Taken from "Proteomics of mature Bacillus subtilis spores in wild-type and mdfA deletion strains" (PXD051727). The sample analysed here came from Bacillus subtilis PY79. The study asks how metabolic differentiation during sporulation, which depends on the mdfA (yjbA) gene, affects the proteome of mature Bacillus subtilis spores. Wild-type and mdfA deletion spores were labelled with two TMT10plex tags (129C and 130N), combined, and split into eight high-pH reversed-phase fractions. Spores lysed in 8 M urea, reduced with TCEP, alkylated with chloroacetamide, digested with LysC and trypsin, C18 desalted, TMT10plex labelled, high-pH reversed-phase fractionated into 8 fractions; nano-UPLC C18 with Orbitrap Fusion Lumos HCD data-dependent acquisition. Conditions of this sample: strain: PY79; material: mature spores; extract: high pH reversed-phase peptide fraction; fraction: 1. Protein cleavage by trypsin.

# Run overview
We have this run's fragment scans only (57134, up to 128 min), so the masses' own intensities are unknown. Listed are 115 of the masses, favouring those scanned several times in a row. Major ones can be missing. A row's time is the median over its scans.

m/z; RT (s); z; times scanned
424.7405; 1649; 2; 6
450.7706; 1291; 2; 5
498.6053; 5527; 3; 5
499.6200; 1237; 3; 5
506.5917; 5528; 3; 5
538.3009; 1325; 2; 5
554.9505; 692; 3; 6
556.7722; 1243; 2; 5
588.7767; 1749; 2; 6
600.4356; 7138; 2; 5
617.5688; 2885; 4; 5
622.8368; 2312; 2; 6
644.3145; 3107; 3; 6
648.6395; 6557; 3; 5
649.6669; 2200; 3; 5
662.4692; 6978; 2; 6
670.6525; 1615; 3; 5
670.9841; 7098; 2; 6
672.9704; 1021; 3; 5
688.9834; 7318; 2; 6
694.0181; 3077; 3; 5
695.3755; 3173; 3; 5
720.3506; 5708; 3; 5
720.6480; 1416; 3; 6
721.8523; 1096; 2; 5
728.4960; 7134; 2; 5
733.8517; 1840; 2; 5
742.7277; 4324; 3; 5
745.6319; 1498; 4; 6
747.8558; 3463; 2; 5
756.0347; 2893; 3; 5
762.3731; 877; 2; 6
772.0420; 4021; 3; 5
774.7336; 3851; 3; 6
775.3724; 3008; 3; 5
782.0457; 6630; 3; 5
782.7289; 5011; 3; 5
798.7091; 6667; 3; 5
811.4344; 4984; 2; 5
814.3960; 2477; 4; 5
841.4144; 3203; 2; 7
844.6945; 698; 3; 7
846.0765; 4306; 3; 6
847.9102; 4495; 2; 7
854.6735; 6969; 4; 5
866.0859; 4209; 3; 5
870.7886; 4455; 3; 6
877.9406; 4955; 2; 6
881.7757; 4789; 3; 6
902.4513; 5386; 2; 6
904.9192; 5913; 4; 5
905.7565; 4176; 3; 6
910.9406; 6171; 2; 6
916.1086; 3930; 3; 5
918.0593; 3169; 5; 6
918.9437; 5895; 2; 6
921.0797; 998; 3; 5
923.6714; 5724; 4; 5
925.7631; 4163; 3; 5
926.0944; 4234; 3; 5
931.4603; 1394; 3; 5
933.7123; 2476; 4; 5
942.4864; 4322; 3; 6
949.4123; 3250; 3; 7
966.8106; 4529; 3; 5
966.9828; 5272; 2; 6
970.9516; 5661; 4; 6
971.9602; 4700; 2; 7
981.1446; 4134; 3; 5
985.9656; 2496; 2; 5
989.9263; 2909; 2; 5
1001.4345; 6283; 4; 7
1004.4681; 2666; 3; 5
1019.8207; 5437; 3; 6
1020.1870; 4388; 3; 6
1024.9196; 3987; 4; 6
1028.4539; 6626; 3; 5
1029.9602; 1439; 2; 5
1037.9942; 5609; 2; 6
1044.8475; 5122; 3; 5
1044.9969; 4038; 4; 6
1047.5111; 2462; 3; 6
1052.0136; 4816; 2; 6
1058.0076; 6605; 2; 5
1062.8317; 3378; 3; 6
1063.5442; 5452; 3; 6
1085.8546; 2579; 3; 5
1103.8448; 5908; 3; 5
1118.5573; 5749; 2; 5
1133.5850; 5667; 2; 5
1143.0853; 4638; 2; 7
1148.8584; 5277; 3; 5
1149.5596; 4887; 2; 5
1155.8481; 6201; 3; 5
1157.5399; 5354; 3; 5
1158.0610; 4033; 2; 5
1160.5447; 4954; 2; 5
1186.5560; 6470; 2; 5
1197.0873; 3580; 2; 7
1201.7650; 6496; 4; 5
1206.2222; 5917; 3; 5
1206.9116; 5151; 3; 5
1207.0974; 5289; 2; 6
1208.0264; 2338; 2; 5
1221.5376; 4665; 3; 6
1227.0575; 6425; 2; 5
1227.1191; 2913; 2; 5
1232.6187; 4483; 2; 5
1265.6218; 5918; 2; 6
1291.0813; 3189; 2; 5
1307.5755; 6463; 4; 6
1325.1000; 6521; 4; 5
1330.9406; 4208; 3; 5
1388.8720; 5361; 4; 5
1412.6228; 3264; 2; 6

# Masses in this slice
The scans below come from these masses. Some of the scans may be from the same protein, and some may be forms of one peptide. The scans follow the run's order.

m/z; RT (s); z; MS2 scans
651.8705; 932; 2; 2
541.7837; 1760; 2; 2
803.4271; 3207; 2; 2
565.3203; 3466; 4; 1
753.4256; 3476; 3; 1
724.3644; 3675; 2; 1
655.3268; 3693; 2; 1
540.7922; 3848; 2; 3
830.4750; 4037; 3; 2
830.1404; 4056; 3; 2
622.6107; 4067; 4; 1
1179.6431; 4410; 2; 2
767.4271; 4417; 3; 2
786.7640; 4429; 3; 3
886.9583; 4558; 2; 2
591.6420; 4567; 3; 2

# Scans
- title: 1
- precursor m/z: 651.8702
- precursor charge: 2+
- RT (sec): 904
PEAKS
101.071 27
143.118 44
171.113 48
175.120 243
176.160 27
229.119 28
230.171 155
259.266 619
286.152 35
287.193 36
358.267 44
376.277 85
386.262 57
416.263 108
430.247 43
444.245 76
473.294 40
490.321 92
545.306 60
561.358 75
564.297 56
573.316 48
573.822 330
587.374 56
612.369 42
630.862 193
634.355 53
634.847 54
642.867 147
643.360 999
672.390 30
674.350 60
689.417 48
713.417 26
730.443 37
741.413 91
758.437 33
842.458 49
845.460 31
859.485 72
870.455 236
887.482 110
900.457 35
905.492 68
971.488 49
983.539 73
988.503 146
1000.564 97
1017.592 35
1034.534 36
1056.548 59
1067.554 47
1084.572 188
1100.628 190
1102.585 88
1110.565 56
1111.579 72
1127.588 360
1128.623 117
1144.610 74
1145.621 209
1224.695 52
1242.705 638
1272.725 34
Ranked matches:
  [TMT6plex]-GVSREEIQR (prob. 0.99)
Interpreted peaks: immonium Q 101.071, y1 175.120, whole tag 230.171, y2-NH3 286.152, b1 287.193, a2 358.267, b2 386.262, y3 416.263, b6(2+) 444.245, b3 473.294, y4 545.306, b4-NH3 612.369, precursor-H2O(2+) 642.867, precursor-NH3(2+) 643.360, y5 674.350, a5 730.443, b5-NH3 741.413, b5 758.437, a6 859.485, b6-NH3 870.455, b6 887.482, y7-NH3 900.457, b7-NH3 983.539, b7 1000.564, a8 1100.628, b8 1128.623

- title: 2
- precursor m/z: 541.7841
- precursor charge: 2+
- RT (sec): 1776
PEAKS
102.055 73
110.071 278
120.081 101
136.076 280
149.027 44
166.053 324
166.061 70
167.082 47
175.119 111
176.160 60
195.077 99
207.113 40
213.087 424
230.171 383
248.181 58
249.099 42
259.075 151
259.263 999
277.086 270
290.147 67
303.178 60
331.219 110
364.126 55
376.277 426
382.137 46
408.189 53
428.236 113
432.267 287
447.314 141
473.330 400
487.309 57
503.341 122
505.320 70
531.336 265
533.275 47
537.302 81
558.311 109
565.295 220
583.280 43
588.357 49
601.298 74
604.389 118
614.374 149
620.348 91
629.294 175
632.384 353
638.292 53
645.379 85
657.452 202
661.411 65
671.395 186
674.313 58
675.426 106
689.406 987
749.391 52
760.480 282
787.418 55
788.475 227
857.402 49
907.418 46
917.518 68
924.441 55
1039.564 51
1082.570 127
Ranked matches:
  [TMT6plex]-TTVTGVEM[Oxidation] (prob. 0.99)
Interpreted peaks: immonium E 102.055, y1 166.053, whole tag 230.171, y2-H2O 277.086, b1 331.219, b2 432.267, a3 503.341, b3 531.336, precursor-NH3(2+) 533.275, a4 604.389, b4-H2O 614.374, b4 632.384, a5 661.411, b5-H2O 671.395, b5 689.406, a6 760.480, b6 788.475, b7 917.518, precursor 1082.570

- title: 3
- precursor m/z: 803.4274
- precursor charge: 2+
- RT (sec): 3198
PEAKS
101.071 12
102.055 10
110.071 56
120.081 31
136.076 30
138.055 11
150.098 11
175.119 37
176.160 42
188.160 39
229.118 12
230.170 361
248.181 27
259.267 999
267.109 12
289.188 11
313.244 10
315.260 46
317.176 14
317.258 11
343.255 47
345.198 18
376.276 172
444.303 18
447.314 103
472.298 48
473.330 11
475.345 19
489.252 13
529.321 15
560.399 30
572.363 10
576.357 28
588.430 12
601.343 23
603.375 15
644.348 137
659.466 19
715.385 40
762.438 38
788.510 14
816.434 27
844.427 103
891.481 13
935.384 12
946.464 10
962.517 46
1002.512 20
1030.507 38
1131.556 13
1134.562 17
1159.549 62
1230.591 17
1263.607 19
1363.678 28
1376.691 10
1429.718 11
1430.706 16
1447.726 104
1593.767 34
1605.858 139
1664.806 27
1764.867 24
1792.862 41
Ranked matches:
  [TMT6plex]-LEGDAEWEAK[TMT6plex] (prob. 0.99)
Interpreted peaks: immonium E 102.055, whole tag 230.170, a1 315.260, b1 343.255, y1 376.276, a2 444.303, y2 447.314, b2 472.298, b3 529.321, y3 576.357, b4 644.348, b5 715.385, y4 762.438, a6 816.434, b6 844.427, y5 891.481, y6 962.517, a7 1002.512, b7 1030.507, a8 1131.556, y8 1134.562, b8 1159.549, b9 1230.591, y9 1263.607, precursor 1605.858

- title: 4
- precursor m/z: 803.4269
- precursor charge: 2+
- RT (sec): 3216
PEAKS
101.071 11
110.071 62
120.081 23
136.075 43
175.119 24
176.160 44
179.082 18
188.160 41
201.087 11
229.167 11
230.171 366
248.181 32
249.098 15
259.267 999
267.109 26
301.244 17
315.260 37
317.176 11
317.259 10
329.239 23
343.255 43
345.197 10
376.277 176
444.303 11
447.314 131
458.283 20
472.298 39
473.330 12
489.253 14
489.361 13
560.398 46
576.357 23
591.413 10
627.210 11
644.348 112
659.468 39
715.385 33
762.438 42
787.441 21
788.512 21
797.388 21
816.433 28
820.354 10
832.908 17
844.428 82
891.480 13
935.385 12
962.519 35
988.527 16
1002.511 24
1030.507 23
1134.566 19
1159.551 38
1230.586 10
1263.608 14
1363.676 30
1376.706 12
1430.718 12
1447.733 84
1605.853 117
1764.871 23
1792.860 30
The same precursor as scan 3 and at about the same time. Recurring here: that scan's y1, y2, y3, y4, y5, y6, y8 and y9.
Ranked matches:
  [TMT6plex]-LEGDAEWEAK[TMT6plex] (prob. 0.99)
Interpreted peaks: whole tag 230.171, a1 315.260, b1 343.255, y1 376.277, a2 444.303, y2 447.314, b2 472.298, y3 576.357, b4 644.348, b5 715.385, y4 762.438, a6 816.433, b6 844.428, y5 891.480, y6 962.519, a7 1002.511, b7 1030.507, y8 1134.566, b8 1159.551, b9 1230.586, y9 1263.608, precursor 1605.853

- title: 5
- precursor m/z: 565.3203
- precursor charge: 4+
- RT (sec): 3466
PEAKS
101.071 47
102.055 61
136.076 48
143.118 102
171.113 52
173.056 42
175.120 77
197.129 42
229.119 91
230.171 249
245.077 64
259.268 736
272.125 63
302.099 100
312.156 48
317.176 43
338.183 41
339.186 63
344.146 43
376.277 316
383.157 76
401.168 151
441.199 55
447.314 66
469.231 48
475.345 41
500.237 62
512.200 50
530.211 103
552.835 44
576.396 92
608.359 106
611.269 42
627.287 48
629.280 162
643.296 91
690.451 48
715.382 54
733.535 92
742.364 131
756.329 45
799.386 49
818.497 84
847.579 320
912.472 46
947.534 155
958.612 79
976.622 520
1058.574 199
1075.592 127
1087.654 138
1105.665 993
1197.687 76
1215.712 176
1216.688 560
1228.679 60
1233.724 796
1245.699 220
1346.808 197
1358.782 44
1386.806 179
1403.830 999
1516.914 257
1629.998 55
Ranked matches:
  VGDEVEIIGLQEENK[TMT6plex]K[TMT6plex] (prob. 0.99)
Interpreted peaks: immonium Q 101.071, immonium E 102.055, int(IG-CO) 143.118, int(IG) 171.113, int(GD) 173.056, int(EV) 229.119, whole tag 230.171, int(DE) 245.077, b3 272.125, int(GDE) 302.099, int(DEV) 344.146, y1 376.277, b4-H2O 383.157, b4 401.168, b5 500.237, y6-H2O(2+) 608.359, b6-H2O 611.269, b6 629.280, y2 733.535, b7 742.364, y3 847.579, b9 912.472, y4-H2O 958.612, y4 976.622, y5-H2O 1087.654, y5 1105.665, y6-H2O 1215.712, y6-NH3 1216.688, y6 1233.724, y7 1346.808, y8-NH3 1386.806, y8 1403.830, y9 1516.914, y10 1629.998

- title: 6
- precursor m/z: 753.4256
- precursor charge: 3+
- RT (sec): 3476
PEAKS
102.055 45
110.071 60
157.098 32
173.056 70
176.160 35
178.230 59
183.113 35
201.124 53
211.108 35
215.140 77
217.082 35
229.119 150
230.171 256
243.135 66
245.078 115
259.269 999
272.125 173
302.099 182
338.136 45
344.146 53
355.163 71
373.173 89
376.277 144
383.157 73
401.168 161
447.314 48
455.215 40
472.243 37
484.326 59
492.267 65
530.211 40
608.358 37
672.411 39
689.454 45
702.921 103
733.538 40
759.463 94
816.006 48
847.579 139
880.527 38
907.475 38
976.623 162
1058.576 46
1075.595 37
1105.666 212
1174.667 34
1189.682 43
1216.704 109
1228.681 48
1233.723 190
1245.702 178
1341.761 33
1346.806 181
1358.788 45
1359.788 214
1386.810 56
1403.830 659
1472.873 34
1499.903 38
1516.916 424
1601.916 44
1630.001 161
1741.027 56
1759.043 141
Same neutral mass as scan 5, at another charge and at about the same time. Shared peaks include scan 5's y3, y4, y5, y6, y7, y8, y9 and y10.
Ranked matches:
  VGDEVEIIGLQEENK[TMT6plex]K[TMT6plex] (prob. 0.99)
Interpreted peaks: immonium E 102.055, b2 157.098, int(GD) 173.056, int(EV-CO) 201.124, int(EV-H2O) 211.108, int(EI-CO) 215.140, int(DE-CO) 217.082, int(EV) 229.119, whole tag 230.171, int(EI) 243.135, int(DE) 245.078, b3 272.125, int(GDE) 302.099, int(DEV) 344.146, a4 373.173, y1 376.277, b4-H2O 383.157, b4 401.168, y6-H2O(2+) 608.358, y2 733.538, y3 847.579, y4 976.623, y5 1105.666, y6-NH3 1216.704, y6 1233.723, y7 1346.806, y8-NH3 1386.810, y8 1403.830, y9 1516.916, y10 1630.001, y11-H2O 1741.027, y11 1759.043

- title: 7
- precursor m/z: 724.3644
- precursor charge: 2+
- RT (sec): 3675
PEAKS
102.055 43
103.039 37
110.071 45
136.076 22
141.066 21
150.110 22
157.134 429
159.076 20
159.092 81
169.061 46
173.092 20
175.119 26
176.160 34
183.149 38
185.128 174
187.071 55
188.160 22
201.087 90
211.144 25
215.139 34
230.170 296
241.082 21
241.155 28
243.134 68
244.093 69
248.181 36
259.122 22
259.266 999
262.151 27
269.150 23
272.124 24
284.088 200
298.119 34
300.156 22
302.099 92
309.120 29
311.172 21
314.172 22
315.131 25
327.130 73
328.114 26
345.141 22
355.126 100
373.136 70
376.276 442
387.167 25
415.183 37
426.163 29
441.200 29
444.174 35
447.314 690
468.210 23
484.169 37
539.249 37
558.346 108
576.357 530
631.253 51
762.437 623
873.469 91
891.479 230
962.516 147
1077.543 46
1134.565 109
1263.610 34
Against scan 4, the neutral mass is about 158.12 Da lighter. Shared peaks include scan 4's y1, y2, y3, y4, y5, y6, y8 and y9. Shifted by that mass: scan 4's b1 to 185.128 (b2 here), b2 to 314.172 (b3 here).
Ranked matches:
  ALEGDAEWEAK[TMT6plex] (prob. 0.99)
Interpreted peaks: immonium E 102.055, a2 157.134, int(EG-CO) 159.076, immonium W 159.092, int(EG-H2O) 169.061, int(AE-CO) 173.092, b2 185.128, int(EG) 187.071, int(AE) 201.087, int(LE-CO) 215.139, whole tag 230.170, int(LE) 243.134, int(GDA) 244.093, int(EGD-H2O) 284.088, int(LEG) 300.156, int(EGD) 302.099, b3 314.172, int(EGDA) 373.136, y1 376.276, int(AEW) 387.167, int(LEGD) 415.183, y2 447.314, b5-H2O 468.210, b6-H2O 539.249, y3-H2O 558.346, y3 576.357, y4 762.437, y5-H2O 873.469, y5 891.479, y6 962.516, y7 1077.543, y8 1134.565, y9 1263.610

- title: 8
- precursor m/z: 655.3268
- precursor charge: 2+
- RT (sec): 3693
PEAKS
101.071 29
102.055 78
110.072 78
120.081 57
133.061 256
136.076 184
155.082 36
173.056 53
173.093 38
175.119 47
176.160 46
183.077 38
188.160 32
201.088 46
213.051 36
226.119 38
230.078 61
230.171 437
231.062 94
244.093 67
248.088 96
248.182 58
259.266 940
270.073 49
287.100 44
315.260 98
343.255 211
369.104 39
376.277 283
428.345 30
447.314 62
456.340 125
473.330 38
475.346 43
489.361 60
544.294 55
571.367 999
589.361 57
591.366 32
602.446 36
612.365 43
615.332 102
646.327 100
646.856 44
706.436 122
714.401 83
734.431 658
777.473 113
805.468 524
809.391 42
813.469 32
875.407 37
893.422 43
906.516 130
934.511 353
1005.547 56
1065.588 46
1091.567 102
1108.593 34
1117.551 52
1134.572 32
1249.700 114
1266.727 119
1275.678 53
Ranked matches:
  [TMT6plex]-LLDYAEAGDN (prob. 0.99)
Interpreted peaks: immonium E 102.055, y1 133.061, immonium Y 136.076, int(GD) 173.056, int(AE-CO) 173.093, int(AE-H2O) 183.077, int(AE) 201.088, y2-H2O 230.078, whole tag 230.171, y2-NH3 231.062, int(AGD) 244.093, y2 248.088, y3-H2O 287.100, a1 315.260, b1 343.255, a2 428.345, b2 456.340, b3 571.367, precursor-H2O(2+) 646.327, a4 706.436, b4 734.431, a5 777.473, b5 805.468, a6 906.516, b6 934.511, b7 1005.547

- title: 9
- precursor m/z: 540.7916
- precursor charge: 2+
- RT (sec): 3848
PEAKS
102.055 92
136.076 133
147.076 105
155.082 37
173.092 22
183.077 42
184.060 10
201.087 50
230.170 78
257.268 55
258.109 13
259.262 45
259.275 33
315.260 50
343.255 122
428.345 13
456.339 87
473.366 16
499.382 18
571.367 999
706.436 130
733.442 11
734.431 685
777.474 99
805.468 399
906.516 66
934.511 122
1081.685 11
Against scan 8, the neutral mass is about 229.07 Da lighter. The peaks in common include scan 8's b1, b2, b3, b4, b5 and b6.
Ranked matches:
  [TMT6plex]-LLDYAEAG (prob. 0.99)
Interpreted peaks: immonium E 102.055, immonium Y 136.076, y2 147.076, int(AE-CO) 173.092, int(AE-H2O) 183.077, int(AE) 201.087, whole tag 230.170, y3-H2O 258.109, a1 315.260, b1 343.255, a2 428.345, b2 456.339, b3 571.367, a4 706.436, b4 734.431, a5 777.474, b5 805.468, a6 906.516, b6 934.511

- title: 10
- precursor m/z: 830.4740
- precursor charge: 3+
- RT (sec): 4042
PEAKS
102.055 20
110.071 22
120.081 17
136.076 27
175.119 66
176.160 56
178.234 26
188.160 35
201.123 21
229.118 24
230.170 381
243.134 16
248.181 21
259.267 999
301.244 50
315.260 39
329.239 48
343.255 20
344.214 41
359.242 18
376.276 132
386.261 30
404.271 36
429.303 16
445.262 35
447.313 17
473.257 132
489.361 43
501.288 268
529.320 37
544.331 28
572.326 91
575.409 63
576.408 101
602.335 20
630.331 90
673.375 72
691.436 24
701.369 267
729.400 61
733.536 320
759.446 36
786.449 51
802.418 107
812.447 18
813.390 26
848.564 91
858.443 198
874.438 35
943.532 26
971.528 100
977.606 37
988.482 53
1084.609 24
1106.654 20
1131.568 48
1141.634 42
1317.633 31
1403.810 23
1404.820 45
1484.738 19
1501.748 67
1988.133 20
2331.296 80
Ranked matches:
  [TMT6plex]-VGDEVEIIGLQEEN[Deamidated]K[TMT6plex]K[TMT6plex] at M+1 (prob. 0.90)
Interpreted peaks: immonium E 102.055, whole tag 230.170, a1 301.244, b1 329.239, y1 376.276, b2 386.261, b3 501.288, a4 602.335, b4 630.331, b5 729.400, y2 733.536, y9(2+) 759.446, y3 848.564, b6 858.443, a7 943.532, b7 971.528, y4 977.606, b8 1084.609, y5 1106.654, b9 1141.634, y8 1404.820, y13 1988.133

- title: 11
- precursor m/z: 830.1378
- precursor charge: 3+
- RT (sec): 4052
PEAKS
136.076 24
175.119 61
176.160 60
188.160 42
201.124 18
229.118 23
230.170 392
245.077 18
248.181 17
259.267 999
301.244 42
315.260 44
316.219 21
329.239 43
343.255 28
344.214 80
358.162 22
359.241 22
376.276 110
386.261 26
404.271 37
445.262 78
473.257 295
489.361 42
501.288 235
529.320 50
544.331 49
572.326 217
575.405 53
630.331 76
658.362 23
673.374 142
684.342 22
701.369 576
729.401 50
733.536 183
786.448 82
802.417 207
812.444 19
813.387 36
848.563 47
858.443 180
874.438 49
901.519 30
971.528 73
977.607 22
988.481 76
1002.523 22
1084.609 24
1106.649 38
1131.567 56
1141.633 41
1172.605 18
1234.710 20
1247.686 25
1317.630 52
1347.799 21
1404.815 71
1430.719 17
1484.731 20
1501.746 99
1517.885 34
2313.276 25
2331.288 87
Ranked matches:
  [TMT6plex]-VGDEVEIIGLQEEN[Deamidated]K[TMT6plex]K[TMT6plex] (prob. 0.99)
Interpreted peaks: whole tag 230.170, a1 301.244, b1 329.239, int(EVE) 358.162, y1 376.276, b2 386.261, b3 501.288, b4 630.331, b5 729.401, y2 733.536, y3 848.563, b6 858.443, b7 971.528, y4 977.607, b8 1084.609, y5 1106.649, b9 1141.633, y6 1234.710, y7 1347.799, y8 1404.815, y9 1517.885

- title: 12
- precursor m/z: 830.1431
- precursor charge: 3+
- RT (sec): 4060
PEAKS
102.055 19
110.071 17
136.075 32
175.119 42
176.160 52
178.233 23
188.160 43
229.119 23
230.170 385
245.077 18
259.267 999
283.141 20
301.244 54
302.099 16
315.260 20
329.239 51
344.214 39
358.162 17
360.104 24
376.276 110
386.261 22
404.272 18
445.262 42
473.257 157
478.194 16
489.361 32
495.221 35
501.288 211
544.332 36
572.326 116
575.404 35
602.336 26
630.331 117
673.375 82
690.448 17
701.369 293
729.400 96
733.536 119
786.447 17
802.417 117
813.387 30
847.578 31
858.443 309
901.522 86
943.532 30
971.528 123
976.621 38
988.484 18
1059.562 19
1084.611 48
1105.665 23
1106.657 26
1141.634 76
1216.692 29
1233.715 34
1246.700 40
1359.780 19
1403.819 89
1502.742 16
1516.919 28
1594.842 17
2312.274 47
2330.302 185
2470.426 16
Ranked matches:
  [TMT6plex]-VGDEVEIIGLQEENK[TMT6plex]K[TMT6plex] at M+1 (prob. 0.90)
Interpreted peaks: immonium E 102.055, whole tag 230.170, a1 301.244, int(GDE) 302.099, b1 329.239, int(EVE) 358.162, y1 376.276, b2 386.261, b3 501.288, y5-H2O(2+) 544.332, a4 602.336, b4 630.331, b5 729.400, y2 733.536, y3 847.578, b6 858.443, a7 943.532, b7 971.528, y4 976.621, b8 1084.611, y5 1105.665, b9 1141.634, y6-NH3 1216.692, y6 1233.715, y8 1403.819, y9 1516.919

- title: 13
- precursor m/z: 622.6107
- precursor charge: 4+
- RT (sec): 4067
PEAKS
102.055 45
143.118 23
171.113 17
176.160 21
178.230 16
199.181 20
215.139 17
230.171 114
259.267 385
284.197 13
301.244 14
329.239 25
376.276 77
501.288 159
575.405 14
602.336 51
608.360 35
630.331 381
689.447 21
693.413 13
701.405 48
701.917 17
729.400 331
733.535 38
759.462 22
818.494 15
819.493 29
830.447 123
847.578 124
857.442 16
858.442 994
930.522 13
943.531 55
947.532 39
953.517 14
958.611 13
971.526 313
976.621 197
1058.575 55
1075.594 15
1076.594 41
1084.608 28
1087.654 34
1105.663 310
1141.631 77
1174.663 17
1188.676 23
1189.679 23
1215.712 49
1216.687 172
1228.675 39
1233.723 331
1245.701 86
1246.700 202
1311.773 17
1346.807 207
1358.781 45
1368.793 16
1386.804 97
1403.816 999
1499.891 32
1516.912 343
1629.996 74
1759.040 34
Against scan 6, this peptide measures about 229.16 Da heavier. The peaks in common include that scan's y4, y5, y6, y7, y8, y9, y10 and y11. Moved by the same mass: that scan's b3 to 501.288, b4 to 630.331.
Ranked matches:
  [TMT6plex]-VGDEVEIIGLQEENK[TMT6plex]K[TMT6plex] (prob. 0.99)
Interpreted peaks: immonium E 102.055, int(IG-CO) 143.118, int(IG) 171.113, whole tag 230.171, int(IIG) 284.197, a1 301.244, b1 329.239, y1 376.276, b3 501.288, a4 602.336, y6-H2O(2+) 608.360, b4 630.331, y8-H2O(2+) 693.413, a5 701.405, b5 729.400, y2 733.535, a6 830.447, y3 847.578, b6 858.442, a7 943.531, b7-H2O 953.517, y4-H2O 958.611, b7 971.526, y4 976.621, b8 1084.608, y5-H2O 1087.654, y5 1105.663, b9 1141.631, y6-H2O 1215.712, y6-NH3 1216.687, y6 1233.723, y7 1346.807, y8-NH3 1386.804, y8 1403.816, y9-NH3 1499.891, y9 1516.912, y10 1629.996, y11 1759.040

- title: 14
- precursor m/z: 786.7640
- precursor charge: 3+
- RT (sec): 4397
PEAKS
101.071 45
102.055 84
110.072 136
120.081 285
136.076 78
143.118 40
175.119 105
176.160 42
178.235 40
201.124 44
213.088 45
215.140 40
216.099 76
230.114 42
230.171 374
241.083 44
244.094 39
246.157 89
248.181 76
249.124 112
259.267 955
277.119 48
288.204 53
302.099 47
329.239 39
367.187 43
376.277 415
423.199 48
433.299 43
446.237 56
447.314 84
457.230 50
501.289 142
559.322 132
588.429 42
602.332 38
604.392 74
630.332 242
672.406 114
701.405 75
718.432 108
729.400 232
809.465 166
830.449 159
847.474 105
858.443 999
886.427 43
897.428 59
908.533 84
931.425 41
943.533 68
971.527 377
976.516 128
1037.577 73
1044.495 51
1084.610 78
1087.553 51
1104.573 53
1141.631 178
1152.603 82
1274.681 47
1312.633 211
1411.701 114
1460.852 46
Against scan 13, the neutral mass is about 129.14 Da lighter. Shared peaks include that scan's b3, b4, b5, b6, b7, b8, b9 and y1. Shifted by that mass: scan 13's y2 to 604.392, y3 to 718.432, y4 to 847.474, y5 to 976.516, y6 to 1104.573.
Ranked matches:
  [TMT6plex]-VGDEVEIIGLQEENK[Succinyl]K[TMT6plex] (prob. 0.90)
Interpreted peaks: immonium Q 101.071, immonium E 102.055, int(EN-CO) 216.099, whole tag 230.171, int(EN) 244.094, int(GDE) 302.099, b1 329.239, y1 376.277, b3 501.289, a4 602.332, y2 604.392, b4 630.332, y3-NH3 701.405, y3 718.432, b5 729.400, y4-NH3 830.449, y4 847.474, b6 858.443, a7 943.533, b7 971.527, y5 976.516, b8 1084.610, y6-NH3 1087.553, y6 1104.573, b9 1141.631, y8 1274.681

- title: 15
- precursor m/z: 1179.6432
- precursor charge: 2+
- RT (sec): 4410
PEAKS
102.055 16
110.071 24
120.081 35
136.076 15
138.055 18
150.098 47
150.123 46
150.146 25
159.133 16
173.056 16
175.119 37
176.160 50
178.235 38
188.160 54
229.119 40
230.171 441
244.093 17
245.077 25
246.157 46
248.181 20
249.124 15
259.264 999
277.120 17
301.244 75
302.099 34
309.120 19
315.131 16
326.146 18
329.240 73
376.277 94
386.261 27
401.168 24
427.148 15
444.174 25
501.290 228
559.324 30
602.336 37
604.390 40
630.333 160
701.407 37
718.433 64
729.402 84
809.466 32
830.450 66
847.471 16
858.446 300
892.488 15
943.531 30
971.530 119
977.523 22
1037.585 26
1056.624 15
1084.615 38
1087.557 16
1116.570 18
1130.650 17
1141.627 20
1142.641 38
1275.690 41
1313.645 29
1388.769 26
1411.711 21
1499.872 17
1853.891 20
Same neutral mass as scan 14, in a different charge state and at about the same time. The peaks in common include that scan's b6, b7, b8, b9, y1, y2, y3 and y4.
Ranked matches:
  [TMT6plex]-VGDEVEIIGLQEENK[Succinyl]K[TMT6plex] (prob. 0.90)
Interpreted peaks: immonium E 102.055, whole tag 230.171, a1 301.244, int(GDE) 302.099, b1 329.240, y1 376.277, b2 386.261, int(GDEV) 401.168, b3 501.290, a4 602.336, y2 604.390, b4 630.333, y3-NH3 701.407, y3 718.433, b5 729.402, y4-NH3 830.450, y4 847.471, b6 858.446, a7 943.531, b7 971.530, a8 1056.624, b8 1084.615, y6-NH3 1087.557, b9 1141.627

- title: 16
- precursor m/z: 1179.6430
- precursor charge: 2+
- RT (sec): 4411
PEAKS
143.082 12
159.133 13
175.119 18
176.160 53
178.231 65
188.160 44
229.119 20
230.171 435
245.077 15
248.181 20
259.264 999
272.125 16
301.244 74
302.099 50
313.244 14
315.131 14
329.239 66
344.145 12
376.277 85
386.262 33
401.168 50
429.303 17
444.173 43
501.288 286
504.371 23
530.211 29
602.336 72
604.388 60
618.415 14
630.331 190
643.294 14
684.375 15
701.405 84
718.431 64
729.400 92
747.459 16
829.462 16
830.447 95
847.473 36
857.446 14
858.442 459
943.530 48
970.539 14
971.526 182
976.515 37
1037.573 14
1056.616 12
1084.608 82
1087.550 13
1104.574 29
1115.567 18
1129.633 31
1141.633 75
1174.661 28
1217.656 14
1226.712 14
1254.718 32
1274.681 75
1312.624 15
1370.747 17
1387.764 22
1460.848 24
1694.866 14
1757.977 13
Same precursor as scan 15 and at about the same time. Recurring here: that scan's b6, b7, b8, b9, y1, y2, y3 and y4.
Ranked matches:
  [TMT6plex]-VGDEVEIIGLQEENK[Succinyl]K[TMT6plex] (prob. 0.90)
Interpreted peaks: int(EV) 229.119, whole tag 230.171, int(DE) 245.077, a1 301.244, int(GDE) 302.099, b1 329.239, int(DEV) 344.145, y1 376.277, b2 386.262, int(GDEV) 401.168, b3 501.288, a4 602.336, y2 604.388, b4 630.331, y3-NH3 701.405, y3 718.431, b5 729.400, y4-H2O 829.462, y4-NH3 830.447, y4 847.473, b6 858.442, a7 943.530, b7 971.526, y5 976.515, a8 1056.616, b8 1084.608, y6-NH3 1087.550, y6 1104.574, b9 1141.633, y7 1217.656, b10 1254.718, y8 1274.681, y9-NH3 1370.747, y9 1387.764

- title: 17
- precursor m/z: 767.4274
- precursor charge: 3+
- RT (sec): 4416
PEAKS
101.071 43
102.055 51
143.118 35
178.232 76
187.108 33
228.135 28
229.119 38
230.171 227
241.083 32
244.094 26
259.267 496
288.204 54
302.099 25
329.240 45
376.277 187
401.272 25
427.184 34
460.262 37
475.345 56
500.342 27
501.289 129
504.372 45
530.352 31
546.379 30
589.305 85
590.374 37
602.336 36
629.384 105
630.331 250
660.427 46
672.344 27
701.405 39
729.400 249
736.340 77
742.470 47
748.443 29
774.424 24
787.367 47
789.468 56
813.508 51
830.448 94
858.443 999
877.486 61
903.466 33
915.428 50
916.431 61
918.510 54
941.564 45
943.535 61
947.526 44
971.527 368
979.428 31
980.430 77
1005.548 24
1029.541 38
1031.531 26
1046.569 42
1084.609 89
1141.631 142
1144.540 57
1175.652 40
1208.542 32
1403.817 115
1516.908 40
Compared with scan 13, the neutral mass is about 187.15 Da lighter. Shared peaks include scan 13's b3, b4, b5, b6, b7, b8, b9 and y1. Moved by the same mass: scan 13's y2 to 546.379, y3 to 660.427, y4 to 789.468, y5 to 918.510, y6 to 1046.569.
Ranked matches:
  [TMT6plex]-VGDEVEIIGLQEENK[Acetyl]K[TMT6plex] (prob. 0.85)
  something else (prob. 0.15)
Interpreted peaks: immonium Q 101.071, immonium E 102.055, immonium K(ac) 143.118, int(EV) 229.119, whole tag 230.171, int(EN) 244.094, int(GDE) 302.099, b1 329.240, y1 376.277, b3 501.289, y2 546.379, a4 602.336, b4 630.331, y3 660.427, a5 701.405, b5 729.400, y4 789.468, a6 830.448, b6 858.443, y5 918.510, a7 943.535, b7 971.527, y6-NH3 1029.541, y6 1046.569, b8 1084.609, b9 1141.631

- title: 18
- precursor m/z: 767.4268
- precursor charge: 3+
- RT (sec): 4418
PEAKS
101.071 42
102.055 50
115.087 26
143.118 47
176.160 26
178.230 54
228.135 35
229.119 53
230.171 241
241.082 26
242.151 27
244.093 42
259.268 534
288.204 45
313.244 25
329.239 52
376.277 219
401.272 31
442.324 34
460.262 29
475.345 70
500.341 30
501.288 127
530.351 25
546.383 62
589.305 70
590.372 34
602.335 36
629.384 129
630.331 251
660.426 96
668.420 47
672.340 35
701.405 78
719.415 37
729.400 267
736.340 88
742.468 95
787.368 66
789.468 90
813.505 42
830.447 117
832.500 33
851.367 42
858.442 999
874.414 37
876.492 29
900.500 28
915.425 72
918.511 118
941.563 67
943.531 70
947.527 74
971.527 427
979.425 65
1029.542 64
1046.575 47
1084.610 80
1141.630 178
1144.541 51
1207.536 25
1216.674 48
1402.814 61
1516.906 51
Same precursor as scan 17 and at about the same time. The peaks in common include that scan's b8, b9, y1, y2, y3, y4, y5 and y6.
Ranked matches:
  [TMT6plex]-VGDEVEIIGLQEENK[Acetyl]K[TMT6plex] (prob. 0.90)
Interpreted peaks: immonium Q 101.071, immonium E 102.055, immonium K(ac) 143.118, int(EV) 229.119, whole tag 230.171, int(LQ) 242.151, int(EN) 244.093, b1 329.239, y1 376.277, b3 501.288, y2 546.383, a4 602.335, b4 630.331, y3 660.426, a5 701.405, b5 729.400, y4 789.468, a6 830.447, b6 858.442, y13(2+) 900.500, y5 918.511, a7 943.531, b7 971.527, y6-NH3 1029.542, y6 1046.575, b8 1084.610, b9 1141.630, y8 1216.674

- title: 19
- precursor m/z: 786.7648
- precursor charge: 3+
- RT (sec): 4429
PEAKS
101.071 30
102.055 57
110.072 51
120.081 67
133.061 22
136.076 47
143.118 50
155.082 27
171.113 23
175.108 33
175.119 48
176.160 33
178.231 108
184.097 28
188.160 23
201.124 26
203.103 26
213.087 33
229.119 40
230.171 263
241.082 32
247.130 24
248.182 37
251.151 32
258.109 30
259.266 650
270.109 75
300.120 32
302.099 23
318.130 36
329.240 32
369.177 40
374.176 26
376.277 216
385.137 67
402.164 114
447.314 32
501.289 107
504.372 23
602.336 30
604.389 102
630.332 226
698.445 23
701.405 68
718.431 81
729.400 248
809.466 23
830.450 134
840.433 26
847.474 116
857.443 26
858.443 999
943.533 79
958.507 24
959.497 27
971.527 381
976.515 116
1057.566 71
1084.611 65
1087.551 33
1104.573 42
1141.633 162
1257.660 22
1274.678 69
The same neutral mass as scan 15, at another charge and at about the same time. Recurring here: scan 15's b6, b7, b8, b9, y1, y2, y3 and y4.
Ranked matches:
  [TMT6plex]-VGDEVEIIGLQEENK[Succinyl]K[TMT6plex] (prob. 0.90)
Interpreted peaks: immonium Q 101.071, immonium E 102.055, int(IG-CO) 143.118, int(IG) 171.113, int(EV-CO) 201.124, int(EV) 229.119, whole tag 230.171, int(QE) 258.109, int(GDE) 302.099, b1 329.240, y1 376.277, b3 501.289, a4 602.336, y2 604.389, b4 630.332, y3-NH3 701.405, y3 718.431, b5 729.400, y4-NH3 830.450, b6-H2O 840.433, y4 847.474, b6 858.443, a7 943.533, y5-H2O 958.507, y5-NH3 959.497, b7 971.527, y5 976.515, b8 1084.611, y6-NH3 1087.551, y6 1104.573, b9 1141.633, y8-NH3 1257.660, y8 1274.678

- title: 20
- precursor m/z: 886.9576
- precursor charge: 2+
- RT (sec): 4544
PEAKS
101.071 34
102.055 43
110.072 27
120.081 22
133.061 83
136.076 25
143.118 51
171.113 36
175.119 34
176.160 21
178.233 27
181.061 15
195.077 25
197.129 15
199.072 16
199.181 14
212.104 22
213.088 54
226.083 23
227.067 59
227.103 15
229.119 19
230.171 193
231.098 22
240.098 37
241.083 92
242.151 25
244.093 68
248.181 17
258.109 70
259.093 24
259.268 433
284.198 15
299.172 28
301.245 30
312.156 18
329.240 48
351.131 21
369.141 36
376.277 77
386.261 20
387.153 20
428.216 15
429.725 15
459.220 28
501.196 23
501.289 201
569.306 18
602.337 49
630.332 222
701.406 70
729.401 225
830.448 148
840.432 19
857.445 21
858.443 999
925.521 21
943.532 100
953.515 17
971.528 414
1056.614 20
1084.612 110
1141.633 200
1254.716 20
Against scan 13, the neutral mass is about 714.51 Da lighter. Shared peaks include that scan's b1, b3, b4, b5, b6, b7, b8 and b9. Moved by the same mass: scan 13's y3 to 133.061 (y1 here).
Ranked matches:
  [TMT6plex]-VGDEVEIIGLQEEN (prob. 0.99)
Interpreted peaks: immonium Q 101.071, immonium E 102.055, y1 133.061, int(IG-CO) 143.118, int(IG) 171.113, int(EV) 229.119, whole tag 230.171, int(EE-CO) 231.098, int(QE-H2O) 240.098, int(EE-H2O) 241.083, int(LQ) 242.151, y2-H2O 244.093, int(QE) 258.109, int(EE) 259.093, int(IIG) 284.198, int(GLQ) 299.172, a1 301.245, b1 329.240, int(QEE-H2O) 369.141, b2 386.261, int(QEE) 387.153, int(GLQE) 428.216, y4-H2O 501.196, b3 501.289, a4 602.337, b4 630.332, a5 701.406, b5 729.401, a6 830.448, b6-H2O 840.432, b6 858.443, a7 943.532, b7-H2O 953.515, b7 971.528, a8 1056.614, b8 1084.612, b9 1141.633, b10 1254.716

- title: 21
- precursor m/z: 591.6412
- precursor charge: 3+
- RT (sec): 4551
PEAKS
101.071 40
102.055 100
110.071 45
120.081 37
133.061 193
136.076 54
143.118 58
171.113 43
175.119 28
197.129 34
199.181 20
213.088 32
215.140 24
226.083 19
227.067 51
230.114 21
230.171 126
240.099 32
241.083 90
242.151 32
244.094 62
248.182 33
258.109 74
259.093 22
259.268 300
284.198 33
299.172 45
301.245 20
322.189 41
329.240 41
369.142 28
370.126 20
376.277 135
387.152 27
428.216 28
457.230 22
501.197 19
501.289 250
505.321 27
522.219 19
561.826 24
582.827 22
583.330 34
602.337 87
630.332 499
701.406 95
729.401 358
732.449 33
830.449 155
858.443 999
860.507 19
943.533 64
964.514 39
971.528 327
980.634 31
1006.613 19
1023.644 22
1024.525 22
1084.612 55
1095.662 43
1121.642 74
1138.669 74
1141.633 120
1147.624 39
Same neutral mass as scan 20, in a different charge state and at about the same time. The peaks in common include that scan's b3, b4, b5, b6, b7, b8, b9 and y1.
Ranked matches:
  [TMT6plex]-VGDEVEIIGLQEEN (prob. 0.99)
Interpreted peaks: immonium Q 101.071, immonium E 102.055, y1 133.061, int(IG-CO) 143.118, int(IG) 171.113, int(QE-CO) 230.114, whole tag 230.171, int(QE-H2O) 240.099, int(EE-H2O) 241.083, int(LQ) 242.151, y2-H2O 244.094, int(QE) 258.109, int(EE) 259.093, int(IIG) 284.198, int(GLQ) 299.172, a1 301.245, b1 329.240, int(QEE-H2O) 369.142, int(QEE) 387.152, int(GLQE) 428.216, y4-H2O 501.197, b3 501.289, a4 602.337, b4 630.332, a5 701.406, b5 729.401, a6 830.449, b6 858.443, a7 943.533, b7 971.528, b8 1084.612, b9 1141.633

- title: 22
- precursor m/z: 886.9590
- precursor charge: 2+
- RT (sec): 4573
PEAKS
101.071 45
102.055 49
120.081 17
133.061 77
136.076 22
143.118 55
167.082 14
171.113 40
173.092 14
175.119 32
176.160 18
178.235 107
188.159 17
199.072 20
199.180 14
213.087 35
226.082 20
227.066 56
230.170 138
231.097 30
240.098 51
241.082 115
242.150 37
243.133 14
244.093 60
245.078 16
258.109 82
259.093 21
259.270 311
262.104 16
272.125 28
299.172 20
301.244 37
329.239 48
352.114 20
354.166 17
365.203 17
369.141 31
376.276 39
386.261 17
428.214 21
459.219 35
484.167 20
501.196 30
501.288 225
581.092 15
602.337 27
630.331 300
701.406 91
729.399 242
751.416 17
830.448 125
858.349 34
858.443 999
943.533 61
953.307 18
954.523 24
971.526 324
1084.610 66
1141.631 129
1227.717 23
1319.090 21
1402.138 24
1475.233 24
Same neutral mass as scan 21, at another charge and at about the same time. Shared peaks include that scan's b3, b4, b5, b6, b7, b8, b9 and y1.
Ranked matches:
  [TMT6plex]-VGDEVEIIGLQEEN (prob. 0.99)
Interpreted peaks: immonium Q 101.071, immonium E 102.055, y1 133.061, int(IG-CO) 143.118, int(IG) 171.113, whole tag 230.170, int(EE-CO) 231.097, int(QE-H2O) 240.098, int(EE-H2O) 241.082, int(LQ) 242.150, int(EI) 243.133, y2-H2O 244.093, y2-NH3 245.078, int(QE) 258.109, int(EE) 259.093, y2 262.104, int(GLQ) 299.172, a1 301.244, b1 329.239, b2 386.261, int(GLQE) 428.214, y4-H2O 501.196, b3 501.288, a4 602.337, b4 630.331, a5 701.406, b5 729.399, a6 830.448, b6 858.443, a7 943.533, b7 971.526, b8 1084.610, b9 1141.631

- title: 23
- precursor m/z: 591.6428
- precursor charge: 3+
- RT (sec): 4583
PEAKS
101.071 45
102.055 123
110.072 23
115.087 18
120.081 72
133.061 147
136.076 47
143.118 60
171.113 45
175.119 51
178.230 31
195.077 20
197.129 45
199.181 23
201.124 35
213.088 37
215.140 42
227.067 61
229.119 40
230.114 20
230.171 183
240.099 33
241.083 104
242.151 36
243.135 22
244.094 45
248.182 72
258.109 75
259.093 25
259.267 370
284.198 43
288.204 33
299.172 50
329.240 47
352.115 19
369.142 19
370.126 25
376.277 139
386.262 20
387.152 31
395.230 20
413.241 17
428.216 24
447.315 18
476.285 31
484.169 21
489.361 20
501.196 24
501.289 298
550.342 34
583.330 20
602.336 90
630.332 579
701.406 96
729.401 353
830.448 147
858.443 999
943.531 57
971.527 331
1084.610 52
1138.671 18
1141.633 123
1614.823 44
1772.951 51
Same neutral mass as scan 22, at another charge and at about the same time. Recurring here: that scan's b3, b4, b5, b6, b7, b8, b9 and y1.
Ranked matches:
  [TMT6plex]-VGDEVEIIGLQEEN (prob. 0.99)
Interpreted peaks: immonium Q 101.071, immonium E 102.055, y1 133.061, int(IG-CO) 143.118, int(IG) 171.113, int(EV-CO) 201.124, int(EI-CO) 215.140, int(EV) 229.119, int(QE-CO) 230.114, whole tag 230.171, int(QE-H2O) 240.099, int(EE-H2O) 241.083, int(LQ) 242.151, int(EI) 243.135, y2-H2O 244.094, int(QE) 258.109, int(EE) 259.093, int(IIG) 284.198, int(GLQ) 299.172, b1 329.240, int(QEE-H2O) 369.142, b2 386.262, int(QEE) 387.152, int(EIIG) 413.241, int(GLQE) 428.216, y4-H2O 501.196, b3 501.289, a4 602.336, b4 630.332, a5 701.406, b5 729.401, a6 830.448, b6 858.443, a7 943.531, b7 971.527, b8 1084.610, b9 1141.633

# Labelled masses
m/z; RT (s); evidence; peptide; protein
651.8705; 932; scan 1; [TMT6plex]-GVSREEIQR; tuf
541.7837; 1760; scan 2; [TMT6plex]-TTVTGVEM[Oxidation]; tuf
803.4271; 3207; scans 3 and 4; [TMT6plex]-LEGDAEWEAK[TMT6plex]; tuf
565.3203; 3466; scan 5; VGDEVEIIGLQEENK[TMT6plex]K[TMT6plex]; tuf
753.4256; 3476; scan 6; VGDEVEIIGLQEENK[TMT6plex]K[TMT6plex]; tuf
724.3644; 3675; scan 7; ALEGDAEWEAK[TMT6plex]; tuf
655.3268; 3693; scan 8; [TMT6plex]-LLDYAEAGDN; tuf
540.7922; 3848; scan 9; [TMT6plex]-LLDYAEAG; tuf
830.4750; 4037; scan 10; [TMT6plex]-VGDEVEIIGLQEEN[Deamidated]K[TMT6plex]K[TMT6plex] at M+1; tuf
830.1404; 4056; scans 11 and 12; [TMT6plex]-VGDEVEIIGLQEEN[Deamidated]K[TMT6plex]K[TMT6plex]; tuf
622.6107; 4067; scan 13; [TMT6plex]-VGDEVEIIGLQEENK[TMT6plex]K[TMT6plex]; tuf
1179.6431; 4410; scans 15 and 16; [TMT6plex]-VGDEVEIIGLQEENK[Succinyl]K[TMT6plex]; tuf
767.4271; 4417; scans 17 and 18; [TMT6plex]-VGDEVEIIGLQEENK[Acetyl]K[TMT6plex]; tuf
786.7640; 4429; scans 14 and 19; [TMT6plex]-VGDEVEIIGLQEENK[Succinyl]K[TMT6plex]; tuf
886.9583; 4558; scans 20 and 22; [TMT6plex]-VGDEVEIIGLQEEN; tuf
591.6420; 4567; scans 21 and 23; [TMT6plex]-VGDEVEIIGLQEEN; tuf

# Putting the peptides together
- Scans 1, 2, 3, 4, 5, 6, 7, 8, 9, 10, 11, 12, 13, 14, 15, 16, 17, 18, 19, 20, 21, 22 and 23: 8 peptides of Elongation factor Tu (tuf, P33166). These scans cover residues 179-189, 240-263, 267-276 and 283-291 of its 396 residues.